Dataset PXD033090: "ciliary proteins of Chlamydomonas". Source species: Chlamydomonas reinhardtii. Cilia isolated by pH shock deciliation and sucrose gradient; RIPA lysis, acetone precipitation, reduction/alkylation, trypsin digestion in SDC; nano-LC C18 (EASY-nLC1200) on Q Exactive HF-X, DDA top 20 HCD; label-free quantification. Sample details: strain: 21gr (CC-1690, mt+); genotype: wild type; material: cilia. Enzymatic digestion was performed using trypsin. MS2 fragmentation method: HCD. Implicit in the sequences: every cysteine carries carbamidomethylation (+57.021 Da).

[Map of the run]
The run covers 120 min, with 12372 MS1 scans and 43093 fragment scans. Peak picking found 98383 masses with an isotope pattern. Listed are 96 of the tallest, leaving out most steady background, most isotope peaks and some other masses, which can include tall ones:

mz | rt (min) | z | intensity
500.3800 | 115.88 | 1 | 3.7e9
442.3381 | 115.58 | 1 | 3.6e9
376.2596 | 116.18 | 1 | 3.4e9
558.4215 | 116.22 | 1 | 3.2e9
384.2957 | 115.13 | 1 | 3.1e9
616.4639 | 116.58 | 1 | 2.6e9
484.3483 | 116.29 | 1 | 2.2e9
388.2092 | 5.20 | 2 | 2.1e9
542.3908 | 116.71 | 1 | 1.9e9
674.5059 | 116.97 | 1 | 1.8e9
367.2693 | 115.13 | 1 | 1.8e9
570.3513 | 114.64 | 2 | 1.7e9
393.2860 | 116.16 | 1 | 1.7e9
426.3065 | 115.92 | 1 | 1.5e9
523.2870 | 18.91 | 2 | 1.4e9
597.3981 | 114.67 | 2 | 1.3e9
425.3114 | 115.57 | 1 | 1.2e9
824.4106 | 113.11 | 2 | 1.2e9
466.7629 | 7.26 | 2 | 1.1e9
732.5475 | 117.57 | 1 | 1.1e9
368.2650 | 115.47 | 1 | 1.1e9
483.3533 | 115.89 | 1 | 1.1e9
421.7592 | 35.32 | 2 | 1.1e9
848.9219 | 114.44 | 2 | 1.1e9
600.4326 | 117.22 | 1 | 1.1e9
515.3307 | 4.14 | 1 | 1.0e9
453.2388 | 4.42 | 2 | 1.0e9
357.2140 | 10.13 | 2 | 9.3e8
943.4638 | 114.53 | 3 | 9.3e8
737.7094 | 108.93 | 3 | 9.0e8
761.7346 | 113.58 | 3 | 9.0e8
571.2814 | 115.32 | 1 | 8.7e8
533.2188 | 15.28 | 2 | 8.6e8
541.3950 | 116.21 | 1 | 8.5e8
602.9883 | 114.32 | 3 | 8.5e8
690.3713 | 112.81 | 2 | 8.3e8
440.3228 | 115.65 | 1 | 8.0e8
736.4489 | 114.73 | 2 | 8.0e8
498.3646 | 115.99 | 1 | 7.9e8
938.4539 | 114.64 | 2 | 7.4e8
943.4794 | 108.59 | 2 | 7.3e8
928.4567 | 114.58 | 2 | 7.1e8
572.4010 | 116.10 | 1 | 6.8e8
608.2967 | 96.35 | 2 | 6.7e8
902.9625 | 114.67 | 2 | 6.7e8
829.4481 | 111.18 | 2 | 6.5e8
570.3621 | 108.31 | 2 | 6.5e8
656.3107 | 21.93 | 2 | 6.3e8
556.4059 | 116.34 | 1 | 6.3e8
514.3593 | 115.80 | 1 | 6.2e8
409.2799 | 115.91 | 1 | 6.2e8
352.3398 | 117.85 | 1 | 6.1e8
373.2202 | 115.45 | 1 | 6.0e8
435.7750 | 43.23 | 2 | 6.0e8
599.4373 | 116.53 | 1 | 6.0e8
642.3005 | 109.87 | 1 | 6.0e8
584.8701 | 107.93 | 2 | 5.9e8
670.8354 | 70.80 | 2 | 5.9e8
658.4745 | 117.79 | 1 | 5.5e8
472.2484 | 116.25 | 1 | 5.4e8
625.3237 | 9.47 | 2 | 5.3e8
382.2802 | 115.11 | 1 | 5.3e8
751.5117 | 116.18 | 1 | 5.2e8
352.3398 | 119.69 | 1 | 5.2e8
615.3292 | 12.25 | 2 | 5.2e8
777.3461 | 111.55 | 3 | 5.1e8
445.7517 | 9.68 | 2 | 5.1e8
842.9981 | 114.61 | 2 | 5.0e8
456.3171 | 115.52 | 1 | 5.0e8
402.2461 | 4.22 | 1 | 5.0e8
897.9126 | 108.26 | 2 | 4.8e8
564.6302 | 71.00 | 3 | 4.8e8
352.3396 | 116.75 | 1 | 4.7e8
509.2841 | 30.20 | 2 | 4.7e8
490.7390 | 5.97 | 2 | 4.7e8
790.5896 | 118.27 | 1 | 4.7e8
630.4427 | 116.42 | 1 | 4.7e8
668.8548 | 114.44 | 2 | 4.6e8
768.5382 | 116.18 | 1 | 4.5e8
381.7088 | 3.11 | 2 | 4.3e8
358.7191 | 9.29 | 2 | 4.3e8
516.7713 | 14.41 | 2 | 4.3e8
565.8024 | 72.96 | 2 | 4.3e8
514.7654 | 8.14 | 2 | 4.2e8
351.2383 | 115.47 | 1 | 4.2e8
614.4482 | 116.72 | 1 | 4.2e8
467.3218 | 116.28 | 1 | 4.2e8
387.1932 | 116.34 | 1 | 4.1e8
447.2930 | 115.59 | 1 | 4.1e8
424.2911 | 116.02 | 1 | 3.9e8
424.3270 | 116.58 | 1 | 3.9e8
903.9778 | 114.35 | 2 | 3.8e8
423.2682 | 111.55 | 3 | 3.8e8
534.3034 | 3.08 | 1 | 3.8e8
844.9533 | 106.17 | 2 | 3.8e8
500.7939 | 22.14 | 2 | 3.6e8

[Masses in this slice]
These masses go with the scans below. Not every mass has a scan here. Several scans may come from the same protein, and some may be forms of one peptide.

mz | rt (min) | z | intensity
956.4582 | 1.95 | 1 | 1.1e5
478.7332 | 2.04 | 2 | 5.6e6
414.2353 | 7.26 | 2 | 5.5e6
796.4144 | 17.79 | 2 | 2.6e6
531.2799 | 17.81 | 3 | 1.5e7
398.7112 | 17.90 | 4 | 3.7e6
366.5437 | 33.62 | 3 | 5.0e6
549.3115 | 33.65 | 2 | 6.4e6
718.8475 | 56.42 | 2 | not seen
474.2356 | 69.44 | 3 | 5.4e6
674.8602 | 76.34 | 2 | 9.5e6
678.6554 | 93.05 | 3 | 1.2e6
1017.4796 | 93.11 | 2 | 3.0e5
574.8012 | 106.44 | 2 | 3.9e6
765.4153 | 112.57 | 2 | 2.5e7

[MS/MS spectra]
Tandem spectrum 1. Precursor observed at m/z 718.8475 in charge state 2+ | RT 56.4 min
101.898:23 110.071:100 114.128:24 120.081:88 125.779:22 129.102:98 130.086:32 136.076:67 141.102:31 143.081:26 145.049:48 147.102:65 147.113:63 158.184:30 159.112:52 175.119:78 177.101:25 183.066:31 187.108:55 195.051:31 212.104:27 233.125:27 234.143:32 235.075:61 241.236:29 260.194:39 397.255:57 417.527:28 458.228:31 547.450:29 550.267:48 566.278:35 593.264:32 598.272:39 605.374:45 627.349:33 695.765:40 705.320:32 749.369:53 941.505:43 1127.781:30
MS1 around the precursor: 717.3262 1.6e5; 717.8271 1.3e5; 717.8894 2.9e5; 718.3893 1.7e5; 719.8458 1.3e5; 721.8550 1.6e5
Candidate peptides:
1. M(ox)SNFNSITEHLK (confidence 0.99)
From: Dynein gamma chain, flagellar outer arm (ODA2, Q39575)
Identified fragments: 110.071 -> imm. H | 120.081 -> imm. F | 129.102 -> y(1)-H2O | 130.086 -> y(1)-NH3 | 147.113 -> y(1) | 235.075 -> b(2) | 260.194 -> y(2) | 397.255 -> y(3) | 627.349 -> y(5) | 941.505 -> y(8)

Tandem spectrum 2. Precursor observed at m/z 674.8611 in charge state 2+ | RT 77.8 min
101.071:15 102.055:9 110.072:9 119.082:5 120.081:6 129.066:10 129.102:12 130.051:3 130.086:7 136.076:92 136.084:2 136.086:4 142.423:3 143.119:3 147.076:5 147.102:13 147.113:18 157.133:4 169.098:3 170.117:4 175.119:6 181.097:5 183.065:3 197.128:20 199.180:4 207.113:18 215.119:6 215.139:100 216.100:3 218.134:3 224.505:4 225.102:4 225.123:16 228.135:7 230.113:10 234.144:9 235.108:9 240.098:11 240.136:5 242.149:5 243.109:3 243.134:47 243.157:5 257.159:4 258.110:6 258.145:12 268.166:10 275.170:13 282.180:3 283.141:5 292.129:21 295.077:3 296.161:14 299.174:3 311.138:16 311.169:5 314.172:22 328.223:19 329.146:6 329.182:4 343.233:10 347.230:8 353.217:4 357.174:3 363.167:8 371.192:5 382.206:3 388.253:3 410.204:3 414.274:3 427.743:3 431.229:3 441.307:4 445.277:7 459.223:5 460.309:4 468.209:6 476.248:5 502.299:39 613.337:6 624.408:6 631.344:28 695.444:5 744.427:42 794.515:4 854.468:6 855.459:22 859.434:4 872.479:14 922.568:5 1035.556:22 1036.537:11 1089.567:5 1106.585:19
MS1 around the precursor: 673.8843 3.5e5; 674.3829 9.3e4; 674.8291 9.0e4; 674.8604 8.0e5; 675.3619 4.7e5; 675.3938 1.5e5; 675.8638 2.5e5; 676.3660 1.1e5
Candidate peptides:
1. ELAYQIEGGLQK (confidence 0.99)
From: a variant or close relative of Dynein gamma chain, flagellar outer arm (ODA2, Q39575)
Identified fragments: 101.071 -> imm. Q | 102.055 -> a(1) | 129.102 -> y(1)-H2O | 130.086 -> y(1)-NH3 | 136.076 -> imm. Y | 147.113 -> y(1) | 207.113 -> int. AY-CO | 215.139 -> a(2) | 225.123 -> b(2)-H2O | 228.135 -> int. GGL | 235.108 -> int. AY | 242.149 -> int. QI | 243.134 -> b(2) | 257.159 -> y(2)-H2O | 258.145 -> y(2)-NH3 | 275.170 -> y(2) | 292.129 -> int. YQ | 296.161 -> b(3)-H2O | 299.174 -> int. GLQ | 314.172 -> b(3) | 363.167 -> int. AYQ | 371.192 -> int. QIE | 388.253 -> y(3) | 427.743 -> y(8)-H2O 2+ | 445.277 -> y(4) | 459.223 -> b(4)-H2O | 476.248 -> int. LAYQ | 502.299 -> y(5) | 613.337 -> y(6)-H2O | 631.344 -> y(6) | 744.427 -> y(7) | 854.468 -> y(8)-H2O | 855.459 -> y(8)-NH3 | 872.479 -> y(8) | 1035.556 -> y(9) | 1089.567 -> y(10)-NH3 | 1106.585 -> y(10)

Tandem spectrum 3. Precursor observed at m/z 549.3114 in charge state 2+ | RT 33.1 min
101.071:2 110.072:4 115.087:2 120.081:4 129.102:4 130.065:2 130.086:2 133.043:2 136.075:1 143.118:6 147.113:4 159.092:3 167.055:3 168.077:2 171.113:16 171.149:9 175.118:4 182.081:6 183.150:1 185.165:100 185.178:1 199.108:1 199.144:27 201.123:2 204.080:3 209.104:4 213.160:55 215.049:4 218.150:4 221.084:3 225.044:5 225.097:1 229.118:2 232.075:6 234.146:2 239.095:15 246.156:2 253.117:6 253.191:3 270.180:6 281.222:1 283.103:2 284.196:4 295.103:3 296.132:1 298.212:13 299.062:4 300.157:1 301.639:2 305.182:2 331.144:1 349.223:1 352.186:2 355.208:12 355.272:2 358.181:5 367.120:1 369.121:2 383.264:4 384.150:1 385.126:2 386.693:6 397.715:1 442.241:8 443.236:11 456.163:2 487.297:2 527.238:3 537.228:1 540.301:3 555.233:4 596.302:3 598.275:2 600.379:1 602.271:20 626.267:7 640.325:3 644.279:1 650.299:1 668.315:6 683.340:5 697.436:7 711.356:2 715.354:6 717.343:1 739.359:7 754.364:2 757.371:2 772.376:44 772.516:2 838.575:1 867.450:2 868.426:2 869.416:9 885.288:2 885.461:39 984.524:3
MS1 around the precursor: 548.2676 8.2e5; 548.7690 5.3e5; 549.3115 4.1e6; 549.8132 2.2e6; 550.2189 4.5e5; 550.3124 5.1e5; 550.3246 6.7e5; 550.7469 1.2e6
Candidate peptides:
1. LVLGICSHAK (confidence 0.99)
From: Dynein gamma chain, flagellar outer arm (ODA2, Q39575)
Identified fragments: 110.072 -> imm. H | 129.102 -> y(1)-H2O | 130.086 -> y(1)-NH3 | 133.043 -> imm. C(cam) | 143.118 -> int. LG-CO | 147.113 -> y(1) | 171.113 -> int. LG | 185.165 -> a(2) | 201.123 -> y(2)-NH3 | 209.104 -> int. HA | 213.160 -> b(2) | 218.150 -> y(2) | 225.097 -> int. SH | 270.180 -> int. VLG | 284.196 -> int. LGI | 296.132 -> int. SHA | 301.639 -> y(5) 2+ | 331.144 -> int. GIC | 355.208 -> y(3) | 355.272 -> a(4) | 358.181 -> y(6) 2+ | 367.120 -> int. CSH-H2O | 383.264 -> b(4) | 385.126 -> int. CSH | 386.693 -> y(7) 2+ | 442.241 -> y(4) | 443.236 -> y(8) 2+ | 456.163 -> int. CSHA | 540.301 -> p-H2O 2+ | 602.271 -> y(5) | 715.354 -> y(6) | 754.364 -> y(7)-H2O | 772.376 -> y(7) | 867.450 -> y(8)-H2O | 868.426 -> y(8)-NH3 | 885.461 -> y(8) | 984.524 -> y(9)

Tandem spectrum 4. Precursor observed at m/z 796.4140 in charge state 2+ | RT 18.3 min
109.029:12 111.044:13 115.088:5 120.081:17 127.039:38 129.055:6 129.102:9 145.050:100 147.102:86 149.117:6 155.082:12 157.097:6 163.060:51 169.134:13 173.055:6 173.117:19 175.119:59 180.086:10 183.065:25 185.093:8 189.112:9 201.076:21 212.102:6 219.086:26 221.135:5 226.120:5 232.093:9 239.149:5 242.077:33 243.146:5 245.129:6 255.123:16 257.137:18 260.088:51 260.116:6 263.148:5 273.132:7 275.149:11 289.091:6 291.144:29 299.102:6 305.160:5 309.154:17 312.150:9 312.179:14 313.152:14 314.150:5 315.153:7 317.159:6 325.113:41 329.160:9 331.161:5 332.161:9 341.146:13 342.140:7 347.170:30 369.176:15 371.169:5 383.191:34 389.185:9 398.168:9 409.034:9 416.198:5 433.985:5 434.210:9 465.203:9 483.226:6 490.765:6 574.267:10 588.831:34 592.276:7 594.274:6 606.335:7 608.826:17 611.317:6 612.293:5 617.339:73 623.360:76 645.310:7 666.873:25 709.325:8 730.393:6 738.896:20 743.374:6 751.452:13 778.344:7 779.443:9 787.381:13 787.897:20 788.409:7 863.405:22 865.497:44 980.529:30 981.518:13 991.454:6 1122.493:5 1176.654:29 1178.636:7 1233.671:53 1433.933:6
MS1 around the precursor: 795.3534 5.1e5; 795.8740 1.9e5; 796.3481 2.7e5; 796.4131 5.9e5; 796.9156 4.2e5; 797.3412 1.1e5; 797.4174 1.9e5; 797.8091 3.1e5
Candidate peptides:
1. DGSVGPVDNKPTLHR (confidence 0.99)
From: Dynein gamma chain, flagellar outer arm (ODA2, Q39575)
Identified fragments: 173.055 -> b(2) | 175.119 -> y(1) | 232.093 -> a(3) | 242.077 -> b(3)-H2O | 260.088 -> b(3) | 312.179 -> y(2) | 341.146 -> b(4)-H2O | 369.176 -> int. GPVD | 398.168 -> b(5)-H2O | 490.765 -> y(8) 2+ | 588.831 -> y(10) 2+ | 606.335 -> y(5)-NH3 | 608.826 -> y(11)-NH3 2+ | 612.293 -> b(7) | 617.339 -> y(11) 2+ | 623.360 -> y(5) | 666.873 -> y(12) 2+ | 709.325 -> b(8)-H2O | 730.393 -> y(14)-NH3 2+ | 738.896 -> y(14) 2+ | 751.452 -> y(6) | 787.897 -> p-NH3 2+ | 865.497 -> y(7) | 980.529 -> y(8) | 1176.654 -> y(10) | 1233.671 -> y(11)

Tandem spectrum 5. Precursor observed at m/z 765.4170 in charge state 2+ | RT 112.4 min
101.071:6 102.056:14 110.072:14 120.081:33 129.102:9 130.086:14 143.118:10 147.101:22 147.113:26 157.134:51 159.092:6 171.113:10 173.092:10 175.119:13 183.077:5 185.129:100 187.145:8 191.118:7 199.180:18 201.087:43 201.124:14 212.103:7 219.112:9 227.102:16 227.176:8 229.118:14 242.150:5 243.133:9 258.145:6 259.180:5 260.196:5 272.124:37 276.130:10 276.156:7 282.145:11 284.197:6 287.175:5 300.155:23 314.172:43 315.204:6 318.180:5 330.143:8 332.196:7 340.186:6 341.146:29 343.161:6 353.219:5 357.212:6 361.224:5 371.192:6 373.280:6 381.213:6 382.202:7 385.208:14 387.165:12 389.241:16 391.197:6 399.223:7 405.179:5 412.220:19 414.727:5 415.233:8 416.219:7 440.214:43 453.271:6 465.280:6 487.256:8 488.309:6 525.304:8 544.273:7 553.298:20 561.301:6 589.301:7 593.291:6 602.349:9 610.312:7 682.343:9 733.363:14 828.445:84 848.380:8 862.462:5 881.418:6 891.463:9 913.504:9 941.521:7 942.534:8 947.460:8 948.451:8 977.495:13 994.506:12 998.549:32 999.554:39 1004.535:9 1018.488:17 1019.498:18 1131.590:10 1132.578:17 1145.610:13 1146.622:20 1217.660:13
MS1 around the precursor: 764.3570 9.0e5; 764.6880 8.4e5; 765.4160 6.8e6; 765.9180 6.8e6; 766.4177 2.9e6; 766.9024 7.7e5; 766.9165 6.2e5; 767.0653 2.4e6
Candidate peptides:
1. LAEAFGLPENVIEK (confidence 0.99)
From: Dynein gamma chain, flagellar outer arm (ODA2, Q39575)
Identified fragments: 102.056 -> imm. E | 120.081 -> imm. F | 129.102 -> y(1)-H2O | 130.086 -> y(1)-NH3 | 147.113 -> y(1) | 157.134 -> a(2) | 185.129 -> b(2) | 258.145 -> y(2)-H2O | 272.124 -> int. AEA | 276.156 -> y(2) | 314.172 -> b(3) | 318.180 -> int. FGL | 340.186 -> int. LPE | 341.146 -> int. PEN | 343.161 -> int. ENV | 357.212 -> a(4) | 385.208 -> b(4) | 389.241 -> y(3) | 405.179 -> int. EAFG | 414.727 -> y(7) 2+ | 415.233 -> int. FGLP | 440.214 -> int. PENV | 488.309 -> y(4) | 553.298 -> int. PENVI | 561.301 -> a(6) | 589.301 -> b(6) | 602.349 -> y(5) | 682.343 -> int. PENVIE | 828.445 -> y(7) | 941.521 -> y(8) | 998.549 -> y(9) | 999.554 -> y(9) isotope | 1145.610 -> y(10)

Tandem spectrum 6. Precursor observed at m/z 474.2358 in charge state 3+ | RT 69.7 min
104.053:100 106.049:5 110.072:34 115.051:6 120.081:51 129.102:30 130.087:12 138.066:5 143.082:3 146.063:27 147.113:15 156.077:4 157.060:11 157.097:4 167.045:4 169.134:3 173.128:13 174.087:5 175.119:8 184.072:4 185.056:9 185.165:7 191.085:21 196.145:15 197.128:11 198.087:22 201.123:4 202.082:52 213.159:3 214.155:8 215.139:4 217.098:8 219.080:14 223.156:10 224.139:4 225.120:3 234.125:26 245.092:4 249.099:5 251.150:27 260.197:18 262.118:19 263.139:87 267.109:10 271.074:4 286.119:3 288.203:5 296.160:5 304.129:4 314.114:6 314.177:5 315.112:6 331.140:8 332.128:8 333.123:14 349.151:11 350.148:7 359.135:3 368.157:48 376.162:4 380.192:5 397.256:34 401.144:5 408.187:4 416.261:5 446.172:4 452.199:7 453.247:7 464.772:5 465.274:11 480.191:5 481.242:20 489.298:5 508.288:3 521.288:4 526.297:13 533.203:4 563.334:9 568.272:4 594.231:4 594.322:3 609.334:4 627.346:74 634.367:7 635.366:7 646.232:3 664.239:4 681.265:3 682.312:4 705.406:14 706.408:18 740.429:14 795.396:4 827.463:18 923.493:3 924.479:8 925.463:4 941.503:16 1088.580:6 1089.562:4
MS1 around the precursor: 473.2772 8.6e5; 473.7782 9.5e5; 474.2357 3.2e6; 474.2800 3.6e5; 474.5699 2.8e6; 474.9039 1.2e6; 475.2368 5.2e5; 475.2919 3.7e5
Relative to scan 1, the neutral mass is about 15.99 Da lighter. Shared peaks include scan 1's y(1), y(2), y(3), y(5) and y(8). Moved by the same mass: that scan's b(2) to 219.080.
Candidate peptides:
1. MSNFNSITEHLK (confidence 0.99)
From: Dynein gamma chain, flagellar outer arm (ODA2, Q39575)
Identified fragments: 104.053 -> imm. M | 110.072 -> imm. H | 120.081 -> imm. F | 129.102 -> y(1)-H2O | 130.087 -> y(1)-NH3 | 147.113 -> y(1) | 191.085 -> a(2) | 219.080 -> b(2) | 260.197 -> y(2) | 314.177 -> y(5) 2+ | 315.112 -> b(3)-H2O | 331.140 -> int. SNF-H2O | 333.123 -> b(3) | 349.151 -> int. SNF | 350.148 -> int. TEH-H2O | 368.157 -> int. TEH | 376.162 -> int. NFN | 380.192 -> int. EHL | 397.256 -> y(3) | 452.199 -> a(4) | 480.191 -> b(4) | 481.242 -> int. ITEH | 508.288 -> y(4)-H2O | 526.297 -> y(4) | 594.231 -> b(5) | 609.334 -> y(5)-H2O | 627.346 -> y(5) | 664.239 -> b(6)-NH3 | 681.265 -> b(6) | 740.429 -> y(6) | 827.463 -> y(7) | 923.493 -> y(8)-H2O | 924.479 -> y(8)-NH3 | 941.503 -> y(8) | 1088.580 -> y(9)

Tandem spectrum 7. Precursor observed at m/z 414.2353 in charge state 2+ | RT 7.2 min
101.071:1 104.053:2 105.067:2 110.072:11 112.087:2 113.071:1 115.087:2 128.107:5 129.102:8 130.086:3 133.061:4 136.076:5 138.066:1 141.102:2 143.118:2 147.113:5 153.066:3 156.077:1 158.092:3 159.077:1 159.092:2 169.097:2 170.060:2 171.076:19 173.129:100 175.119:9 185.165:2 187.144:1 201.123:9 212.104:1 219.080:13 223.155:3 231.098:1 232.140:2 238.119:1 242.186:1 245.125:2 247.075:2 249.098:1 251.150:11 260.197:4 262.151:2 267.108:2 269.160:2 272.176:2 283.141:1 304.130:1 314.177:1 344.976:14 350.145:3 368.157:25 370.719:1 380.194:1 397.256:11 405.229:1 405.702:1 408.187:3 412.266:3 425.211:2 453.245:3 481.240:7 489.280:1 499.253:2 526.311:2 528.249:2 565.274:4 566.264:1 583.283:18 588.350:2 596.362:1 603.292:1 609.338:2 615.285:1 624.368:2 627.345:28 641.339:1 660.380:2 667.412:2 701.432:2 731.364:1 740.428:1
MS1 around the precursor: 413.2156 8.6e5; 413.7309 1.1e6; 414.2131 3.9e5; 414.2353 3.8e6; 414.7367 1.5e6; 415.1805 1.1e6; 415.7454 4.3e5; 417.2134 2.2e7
Relative to scan 6, this peptide measures about 593.23 Da lighter. The peaks in common include that scan's y(1), y(2), y(3), y(5), y(5) 2+ and y(6).
Candidate peptides:
1. SITEHLK (confidence 0.95)
From: Dynein gamma chain, flagellar outer arm (ODA2, Q39575)
Identified fragments: 110.072 -> imm. H | 129.102 -> y(1)-H2O | 130.086 -> y(1)-NH3 | 147.113 -> y(1) | 173.129 -> a(2) | 201.123 -> b(2) | 223.155 -> int. HL-CO | 231.098 -> int. TE | 242.186 -> y(2)-H2O | 249.098 -> int. EH-H2O | 251.150 -> int. HL | 260.197 -> y(2) | 267.108 -> int. EH | 314.177 -> y(5) 2+ | 350.145 -> int. TEH-H2O | 368.157 -> int. TEH | 370.719 -> y(6) 2+ | 380.194 -> int. EHL | 397.256 -> y(3) | 405.229 -> p-H2O 2+ | 481.240 -> int. ITEH | 609.338 -> y(5)-H2O | 627.345 -> y(5) | 740.428 -> y(6)

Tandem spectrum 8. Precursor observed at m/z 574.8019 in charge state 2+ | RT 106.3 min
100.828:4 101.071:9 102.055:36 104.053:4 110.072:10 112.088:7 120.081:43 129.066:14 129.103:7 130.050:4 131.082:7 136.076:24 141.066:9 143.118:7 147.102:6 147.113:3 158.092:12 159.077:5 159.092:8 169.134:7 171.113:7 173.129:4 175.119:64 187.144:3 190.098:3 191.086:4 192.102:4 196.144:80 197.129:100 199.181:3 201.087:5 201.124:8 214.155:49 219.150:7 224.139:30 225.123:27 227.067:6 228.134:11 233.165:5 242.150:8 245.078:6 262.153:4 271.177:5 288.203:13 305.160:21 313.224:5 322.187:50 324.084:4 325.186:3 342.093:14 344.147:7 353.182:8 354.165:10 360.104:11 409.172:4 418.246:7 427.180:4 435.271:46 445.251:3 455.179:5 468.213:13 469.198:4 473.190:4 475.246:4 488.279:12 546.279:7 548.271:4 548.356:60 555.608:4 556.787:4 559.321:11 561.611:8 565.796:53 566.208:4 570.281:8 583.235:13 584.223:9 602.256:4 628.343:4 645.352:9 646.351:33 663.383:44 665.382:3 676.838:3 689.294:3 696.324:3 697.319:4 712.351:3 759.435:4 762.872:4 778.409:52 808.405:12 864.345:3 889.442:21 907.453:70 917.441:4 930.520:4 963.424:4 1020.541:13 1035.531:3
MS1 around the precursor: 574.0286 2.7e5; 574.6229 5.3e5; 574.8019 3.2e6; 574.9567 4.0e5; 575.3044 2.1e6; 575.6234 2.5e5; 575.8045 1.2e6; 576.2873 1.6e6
Candidate peptides:
1. QLEDDLLFR (confidence 0.99)
From: a variant or close relative of Dynein gamma chain, flagellar outer arm (ODA2, Q39575)
Identified fragments: 101.071 -> a(1) | 102.055 -> imm. E | 112.088 -> imm. R-NH3 | 120.081 -> imm. F | 158.092 -> y(1)-NH3 | 175.119 -> y(1) | 214.155 -> a(2) | 224.139 -> b(2)-H2O | 225.123 -> b(2)-NH3 | 227.067 -> int. ED-H2O | 242.150 -> b(2) | 245.078 -> int. ED | 305.160 -> y(2)-NH3 | 322.187 -> y(2) | 342.093 -> int. EDD-H2O | 344.147 -> int. DDL | 353.182 -> b(3)-H2O | 354.165 -> b(3)-NH3 | 360.104 -> int. EDD | 418.246 -> y(3)-NH3 | 435.271 -> y(3) | 468.213 -> b(4)-H2O | 469.198 -> b(4)-NH3 | 473.190 -> int. LEDD | 548.356 -> y(4) | 565.796 -> p-H2O 2+ | 583.235 -> b(5)-H2O | 584.223 -> b(5)-NH3 | 646.351 -> y(5)-NH3 | 663.383 -> y(5) | 696.324 -> b(6)-H2O | 778.409 -> y(6) | 889.442 -> y(7)-H2O | 907.453 -> y(7) | 1020.541 -> y(8)

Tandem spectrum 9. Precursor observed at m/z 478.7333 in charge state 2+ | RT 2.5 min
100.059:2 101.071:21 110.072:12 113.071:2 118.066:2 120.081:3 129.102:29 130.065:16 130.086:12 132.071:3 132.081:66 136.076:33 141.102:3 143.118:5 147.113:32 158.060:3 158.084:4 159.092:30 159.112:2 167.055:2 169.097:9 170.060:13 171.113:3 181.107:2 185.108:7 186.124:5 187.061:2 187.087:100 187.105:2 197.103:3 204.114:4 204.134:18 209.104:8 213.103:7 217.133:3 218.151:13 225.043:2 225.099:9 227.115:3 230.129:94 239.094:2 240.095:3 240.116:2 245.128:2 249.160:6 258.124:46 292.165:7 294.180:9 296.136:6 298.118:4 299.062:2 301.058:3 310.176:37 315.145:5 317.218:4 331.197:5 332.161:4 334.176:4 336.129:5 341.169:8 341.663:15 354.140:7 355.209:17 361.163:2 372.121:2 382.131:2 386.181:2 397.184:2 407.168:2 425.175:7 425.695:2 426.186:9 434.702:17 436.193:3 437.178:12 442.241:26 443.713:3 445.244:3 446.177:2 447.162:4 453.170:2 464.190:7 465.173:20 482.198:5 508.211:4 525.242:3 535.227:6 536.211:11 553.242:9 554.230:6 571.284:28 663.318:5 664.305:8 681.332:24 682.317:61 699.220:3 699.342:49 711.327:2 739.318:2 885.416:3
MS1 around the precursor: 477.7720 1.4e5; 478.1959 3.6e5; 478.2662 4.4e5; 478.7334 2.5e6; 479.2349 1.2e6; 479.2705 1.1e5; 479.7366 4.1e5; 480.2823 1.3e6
Candidate peptides:
1. AWQESHAK (confidence 0.99)
From: a variant or close relative of Dynein gamma chain, flagellar outer arm (ODA2, Q39575)
Identified fragments: 101.071 -> imm. Q | 110.072 -> imm. H | 129.102 -> y(1)-H2O | 130.086 -> y(1)-NH3 | 147.113 -> y(1) | 159.092 -> imm. W | 181.107 -> int. HA-CO | 197.103 -> int. SH-CO | 209.104 -> int. HA | 218.151 -> y(2) | 225.099 -> int. SH | 230.129 -> a(2) | 240.116 -> b(2)-H2O | 258.124 -> b(2) | 296.136 -> int. SHA | 315.145 -> int. WQ | 336.129 -> int. ESH-H2O | 341.169 -> y(6)-H2O 2+ | 341.663 -> y(6)-NH3 2+ | 354.140 -> int. ESH | 355.209 -> y(3) | 386.181 -> b(3) | 425.175 -> int. ESHA | 434.702 -> y(7)-NH3 2+ | 442.241 -> y(4) | 482.198 -> int. QESH | 571.284 -> y(5) | 681.332 -> y(6)-H2O | 682.317 -> y(6)-NH3 | 699.342 -> y(6) | 739.318 -> b(6) | 885.416 -> y(7)

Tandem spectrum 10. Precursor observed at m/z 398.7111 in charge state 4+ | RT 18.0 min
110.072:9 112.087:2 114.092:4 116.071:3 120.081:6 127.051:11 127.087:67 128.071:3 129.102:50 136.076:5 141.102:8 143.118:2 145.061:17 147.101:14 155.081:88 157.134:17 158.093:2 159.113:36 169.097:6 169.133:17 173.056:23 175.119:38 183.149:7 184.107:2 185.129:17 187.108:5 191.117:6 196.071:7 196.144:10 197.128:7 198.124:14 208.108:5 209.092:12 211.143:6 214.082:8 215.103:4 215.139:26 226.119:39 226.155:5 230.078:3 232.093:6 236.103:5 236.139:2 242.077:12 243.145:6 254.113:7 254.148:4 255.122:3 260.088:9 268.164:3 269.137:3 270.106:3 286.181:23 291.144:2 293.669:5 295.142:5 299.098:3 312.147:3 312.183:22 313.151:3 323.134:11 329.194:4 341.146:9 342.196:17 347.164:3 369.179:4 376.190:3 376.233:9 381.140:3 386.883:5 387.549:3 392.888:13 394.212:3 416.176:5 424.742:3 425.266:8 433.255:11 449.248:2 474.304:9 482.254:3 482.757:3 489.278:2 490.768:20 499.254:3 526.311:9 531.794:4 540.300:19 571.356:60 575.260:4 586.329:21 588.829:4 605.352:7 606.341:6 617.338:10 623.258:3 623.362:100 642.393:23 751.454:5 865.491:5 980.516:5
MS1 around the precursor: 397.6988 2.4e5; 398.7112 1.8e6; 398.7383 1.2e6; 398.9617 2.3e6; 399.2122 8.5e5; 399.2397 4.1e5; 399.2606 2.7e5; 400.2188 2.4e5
The same neutral mass as scan 4, at another charge and at about the same time. The peaks in common include scan 4's y(2), y(5), y(6), y(7), y(8), y(8) 2+, y(10) 2+ and y(11) 2+.
Candidate peptides:
1. DGSVGPVDNKPTLHR (confidence 0.99)
From: Dynein gamma chain, flagellar outer arm (ODA2, Q39575)
Identified fragments: 110.072 -> imm. H | 112.087 -> imm. R-NH3 | 145.061 -> a(2) | 158.093 -> y(1)-NH3 | 173.056 -> b(2) | 175.119 -> y(1) | 232.093 -> a(3) | 242.077 -> b(3)-H2O | 254.148 -> int. VGP | 260.088 -> b(3) | 312.183 -> y(2) | 341.146 -> b(4)-H2O | 369.179 -> int. GPVD | 376.233 -> y(6) 2+ | 392.888 -> y(10) 3+ | 394.212 -> p-H2O 4+ | 416.176 -> b(5) | 424.742 -> y(7)-NH3 2+ | 425.266 -> y(3) | 433.255 -> y(7) 2+ | 449.248 -> int. PTLH | 482.254 -> y(8)-NH3 2+ | 482.757 -> y(8)-NH3 2+ isotope | 490.768 -> y(8) 2+ | 526.311 -> y(4) | 531.794 -> y(9)-NH3 2+ | 540.300 -> y(9) 2+ | 588.829 -> y(10) 2+ | 605.352 -> y(5)-H2O | 606.341 -> y(5)-NH3 | 617.338 -> y(11) 2+ | 623.362 -> y(5) | 751.454 -> y(6) | 865.491 -> y(7) | 980.516 -> y(8)
Probably co-isolated: GPAPSLVR/2 at m/z 398.74, with 155.081 -> b(2) | 226.119 -> b(3) | 474.304 -> y(4) | 571.356 -> y(5) | 642.393 -> y(6)

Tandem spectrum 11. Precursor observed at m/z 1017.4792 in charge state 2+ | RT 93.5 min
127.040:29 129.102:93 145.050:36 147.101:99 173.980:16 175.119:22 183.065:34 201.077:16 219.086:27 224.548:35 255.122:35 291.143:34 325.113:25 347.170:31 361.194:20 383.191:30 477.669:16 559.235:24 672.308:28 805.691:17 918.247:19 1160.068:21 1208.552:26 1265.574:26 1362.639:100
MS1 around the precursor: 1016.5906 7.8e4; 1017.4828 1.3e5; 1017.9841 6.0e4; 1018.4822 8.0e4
Candidate peptides:
1. IKDGEEPGPDTELEYWR (confidence 0.90)
From: a variant or close relative of Dynein gamma chain, flagellar outer arm (ODA2, Q39575)
Identified fragments: 175.119 -> y(1) | 361.194 -> y(2) | 672.308 -> b(6) | 1208.552 -> y(9) | 1265.574 -> y(10) | 1362.639 -> y(11)

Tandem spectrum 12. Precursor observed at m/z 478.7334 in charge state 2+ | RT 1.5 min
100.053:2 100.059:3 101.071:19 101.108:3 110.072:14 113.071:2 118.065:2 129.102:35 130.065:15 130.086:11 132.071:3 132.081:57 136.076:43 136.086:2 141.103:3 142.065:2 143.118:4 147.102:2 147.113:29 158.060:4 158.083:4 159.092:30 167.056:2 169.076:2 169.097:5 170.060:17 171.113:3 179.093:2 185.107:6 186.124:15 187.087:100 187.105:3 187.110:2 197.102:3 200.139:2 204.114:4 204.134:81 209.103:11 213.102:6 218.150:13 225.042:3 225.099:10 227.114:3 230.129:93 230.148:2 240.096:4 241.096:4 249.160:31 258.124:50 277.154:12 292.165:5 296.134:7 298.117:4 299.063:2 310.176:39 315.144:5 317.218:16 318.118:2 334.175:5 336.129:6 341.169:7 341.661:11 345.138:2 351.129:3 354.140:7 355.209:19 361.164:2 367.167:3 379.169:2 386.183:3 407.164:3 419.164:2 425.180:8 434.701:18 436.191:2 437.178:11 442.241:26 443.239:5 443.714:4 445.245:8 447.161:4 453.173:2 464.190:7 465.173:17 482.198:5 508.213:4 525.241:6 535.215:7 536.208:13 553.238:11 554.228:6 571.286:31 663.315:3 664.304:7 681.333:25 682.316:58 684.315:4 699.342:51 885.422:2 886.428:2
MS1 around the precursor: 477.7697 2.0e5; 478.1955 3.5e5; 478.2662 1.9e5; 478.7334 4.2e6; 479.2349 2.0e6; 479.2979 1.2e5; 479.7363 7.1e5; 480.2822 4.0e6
The same precursor as scan 9. Shared peaks include scan 9's b(3), y(1), y(2), y(3), y(4), y(5), y(6) and y(7).
Candidate peptides:
1. AWQESHAK (confidence 0.99)
From: a variant or close relative of Dynein gamma chain, flagellar outer arm (ODA2, Q39575)
Identified fragments: 101.071 -> imm. Q | 101.108 -> imm. K | 110.072 -> imm. H | 129.102 -> y(1)-H2O | 130.086 -> y(1)-NH3 | 147.113 -> y(1) | 159.092 -> imm. W | 200.139 -> y(2)-H2O | 218.150 -> y(2) | 230.129 -> a(2) | 258.124 -> b(2) | 296.134 -> int. SHA | 336.129 -> int. ESH-H2O | 341.169 -> y(6)-H2O 2+ | 341.661 -> y(6)-NH3 2+ | 354.140 -> int. ESH | 355.209 -> y(3) | 386.183 -> b(3) | 425.180 -> int. ESHA | 434.701 -> y(7)-NH3 2+ | 442.241 -> y(4) | 482.198 -> int. QESH | 571.286 -> y(5) | 681.333 -> y(6)-H2O | 682.316 -> y(6)-NH3 | 699.342 -> y(6) | 885.422 -> y(7) | 886.428 -> y(7) isotope

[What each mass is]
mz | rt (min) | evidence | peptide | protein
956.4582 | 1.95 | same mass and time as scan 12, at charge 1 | AWQESHAK | a variant or close relative of ODA2
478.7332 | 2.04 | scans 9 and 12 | AWQESHAK | a variant or close relative of ODA2
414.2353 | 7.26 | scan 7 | SITEHLK | ODA2
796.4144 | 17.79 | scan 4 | DGSVGPVDNKPTLHR | ODA2
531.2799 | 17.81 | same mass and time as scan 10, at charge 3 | DGSVGPVDNKPTLHR | ODA2
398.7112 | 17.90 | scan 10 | DGSVGPVDNKPTLHR | ODA2
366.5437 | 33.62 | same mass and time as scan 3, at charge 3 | LVLGICSHAK | ODA2
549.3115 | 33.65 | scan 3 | LVLGICSHAK | ODA2
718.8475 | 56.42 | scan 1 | M(ox)SNFNSITEHLK | ODA2
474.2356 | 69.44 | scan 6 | MSNFNSITEHLK | ODA2
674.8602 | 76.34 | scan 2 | ELAYQIEGGLQK | a variant or close relative of ODA2
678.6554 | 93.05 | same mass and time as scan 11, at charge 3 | IKDGEEPGPDTELEYWR | a variant or close relative of ODA2
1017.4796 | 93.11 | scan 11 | IKDGEEPGPDTELEYWR | a variant or close relative of ODA2
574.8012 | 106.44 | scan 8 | QLEDDLLFR | a variant or close relative of ODA2
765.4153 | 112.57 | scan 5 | LAEAFGLPENVIEK | ODA2

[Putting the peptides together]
- Scans 1, 2, 3, 4, 5, 6, 7, 8, 9, 10, 11 and 12: 9 peptides of Dynein gamma chain, flagellar outer arm (ODA2, Q39575) or of its close relatives.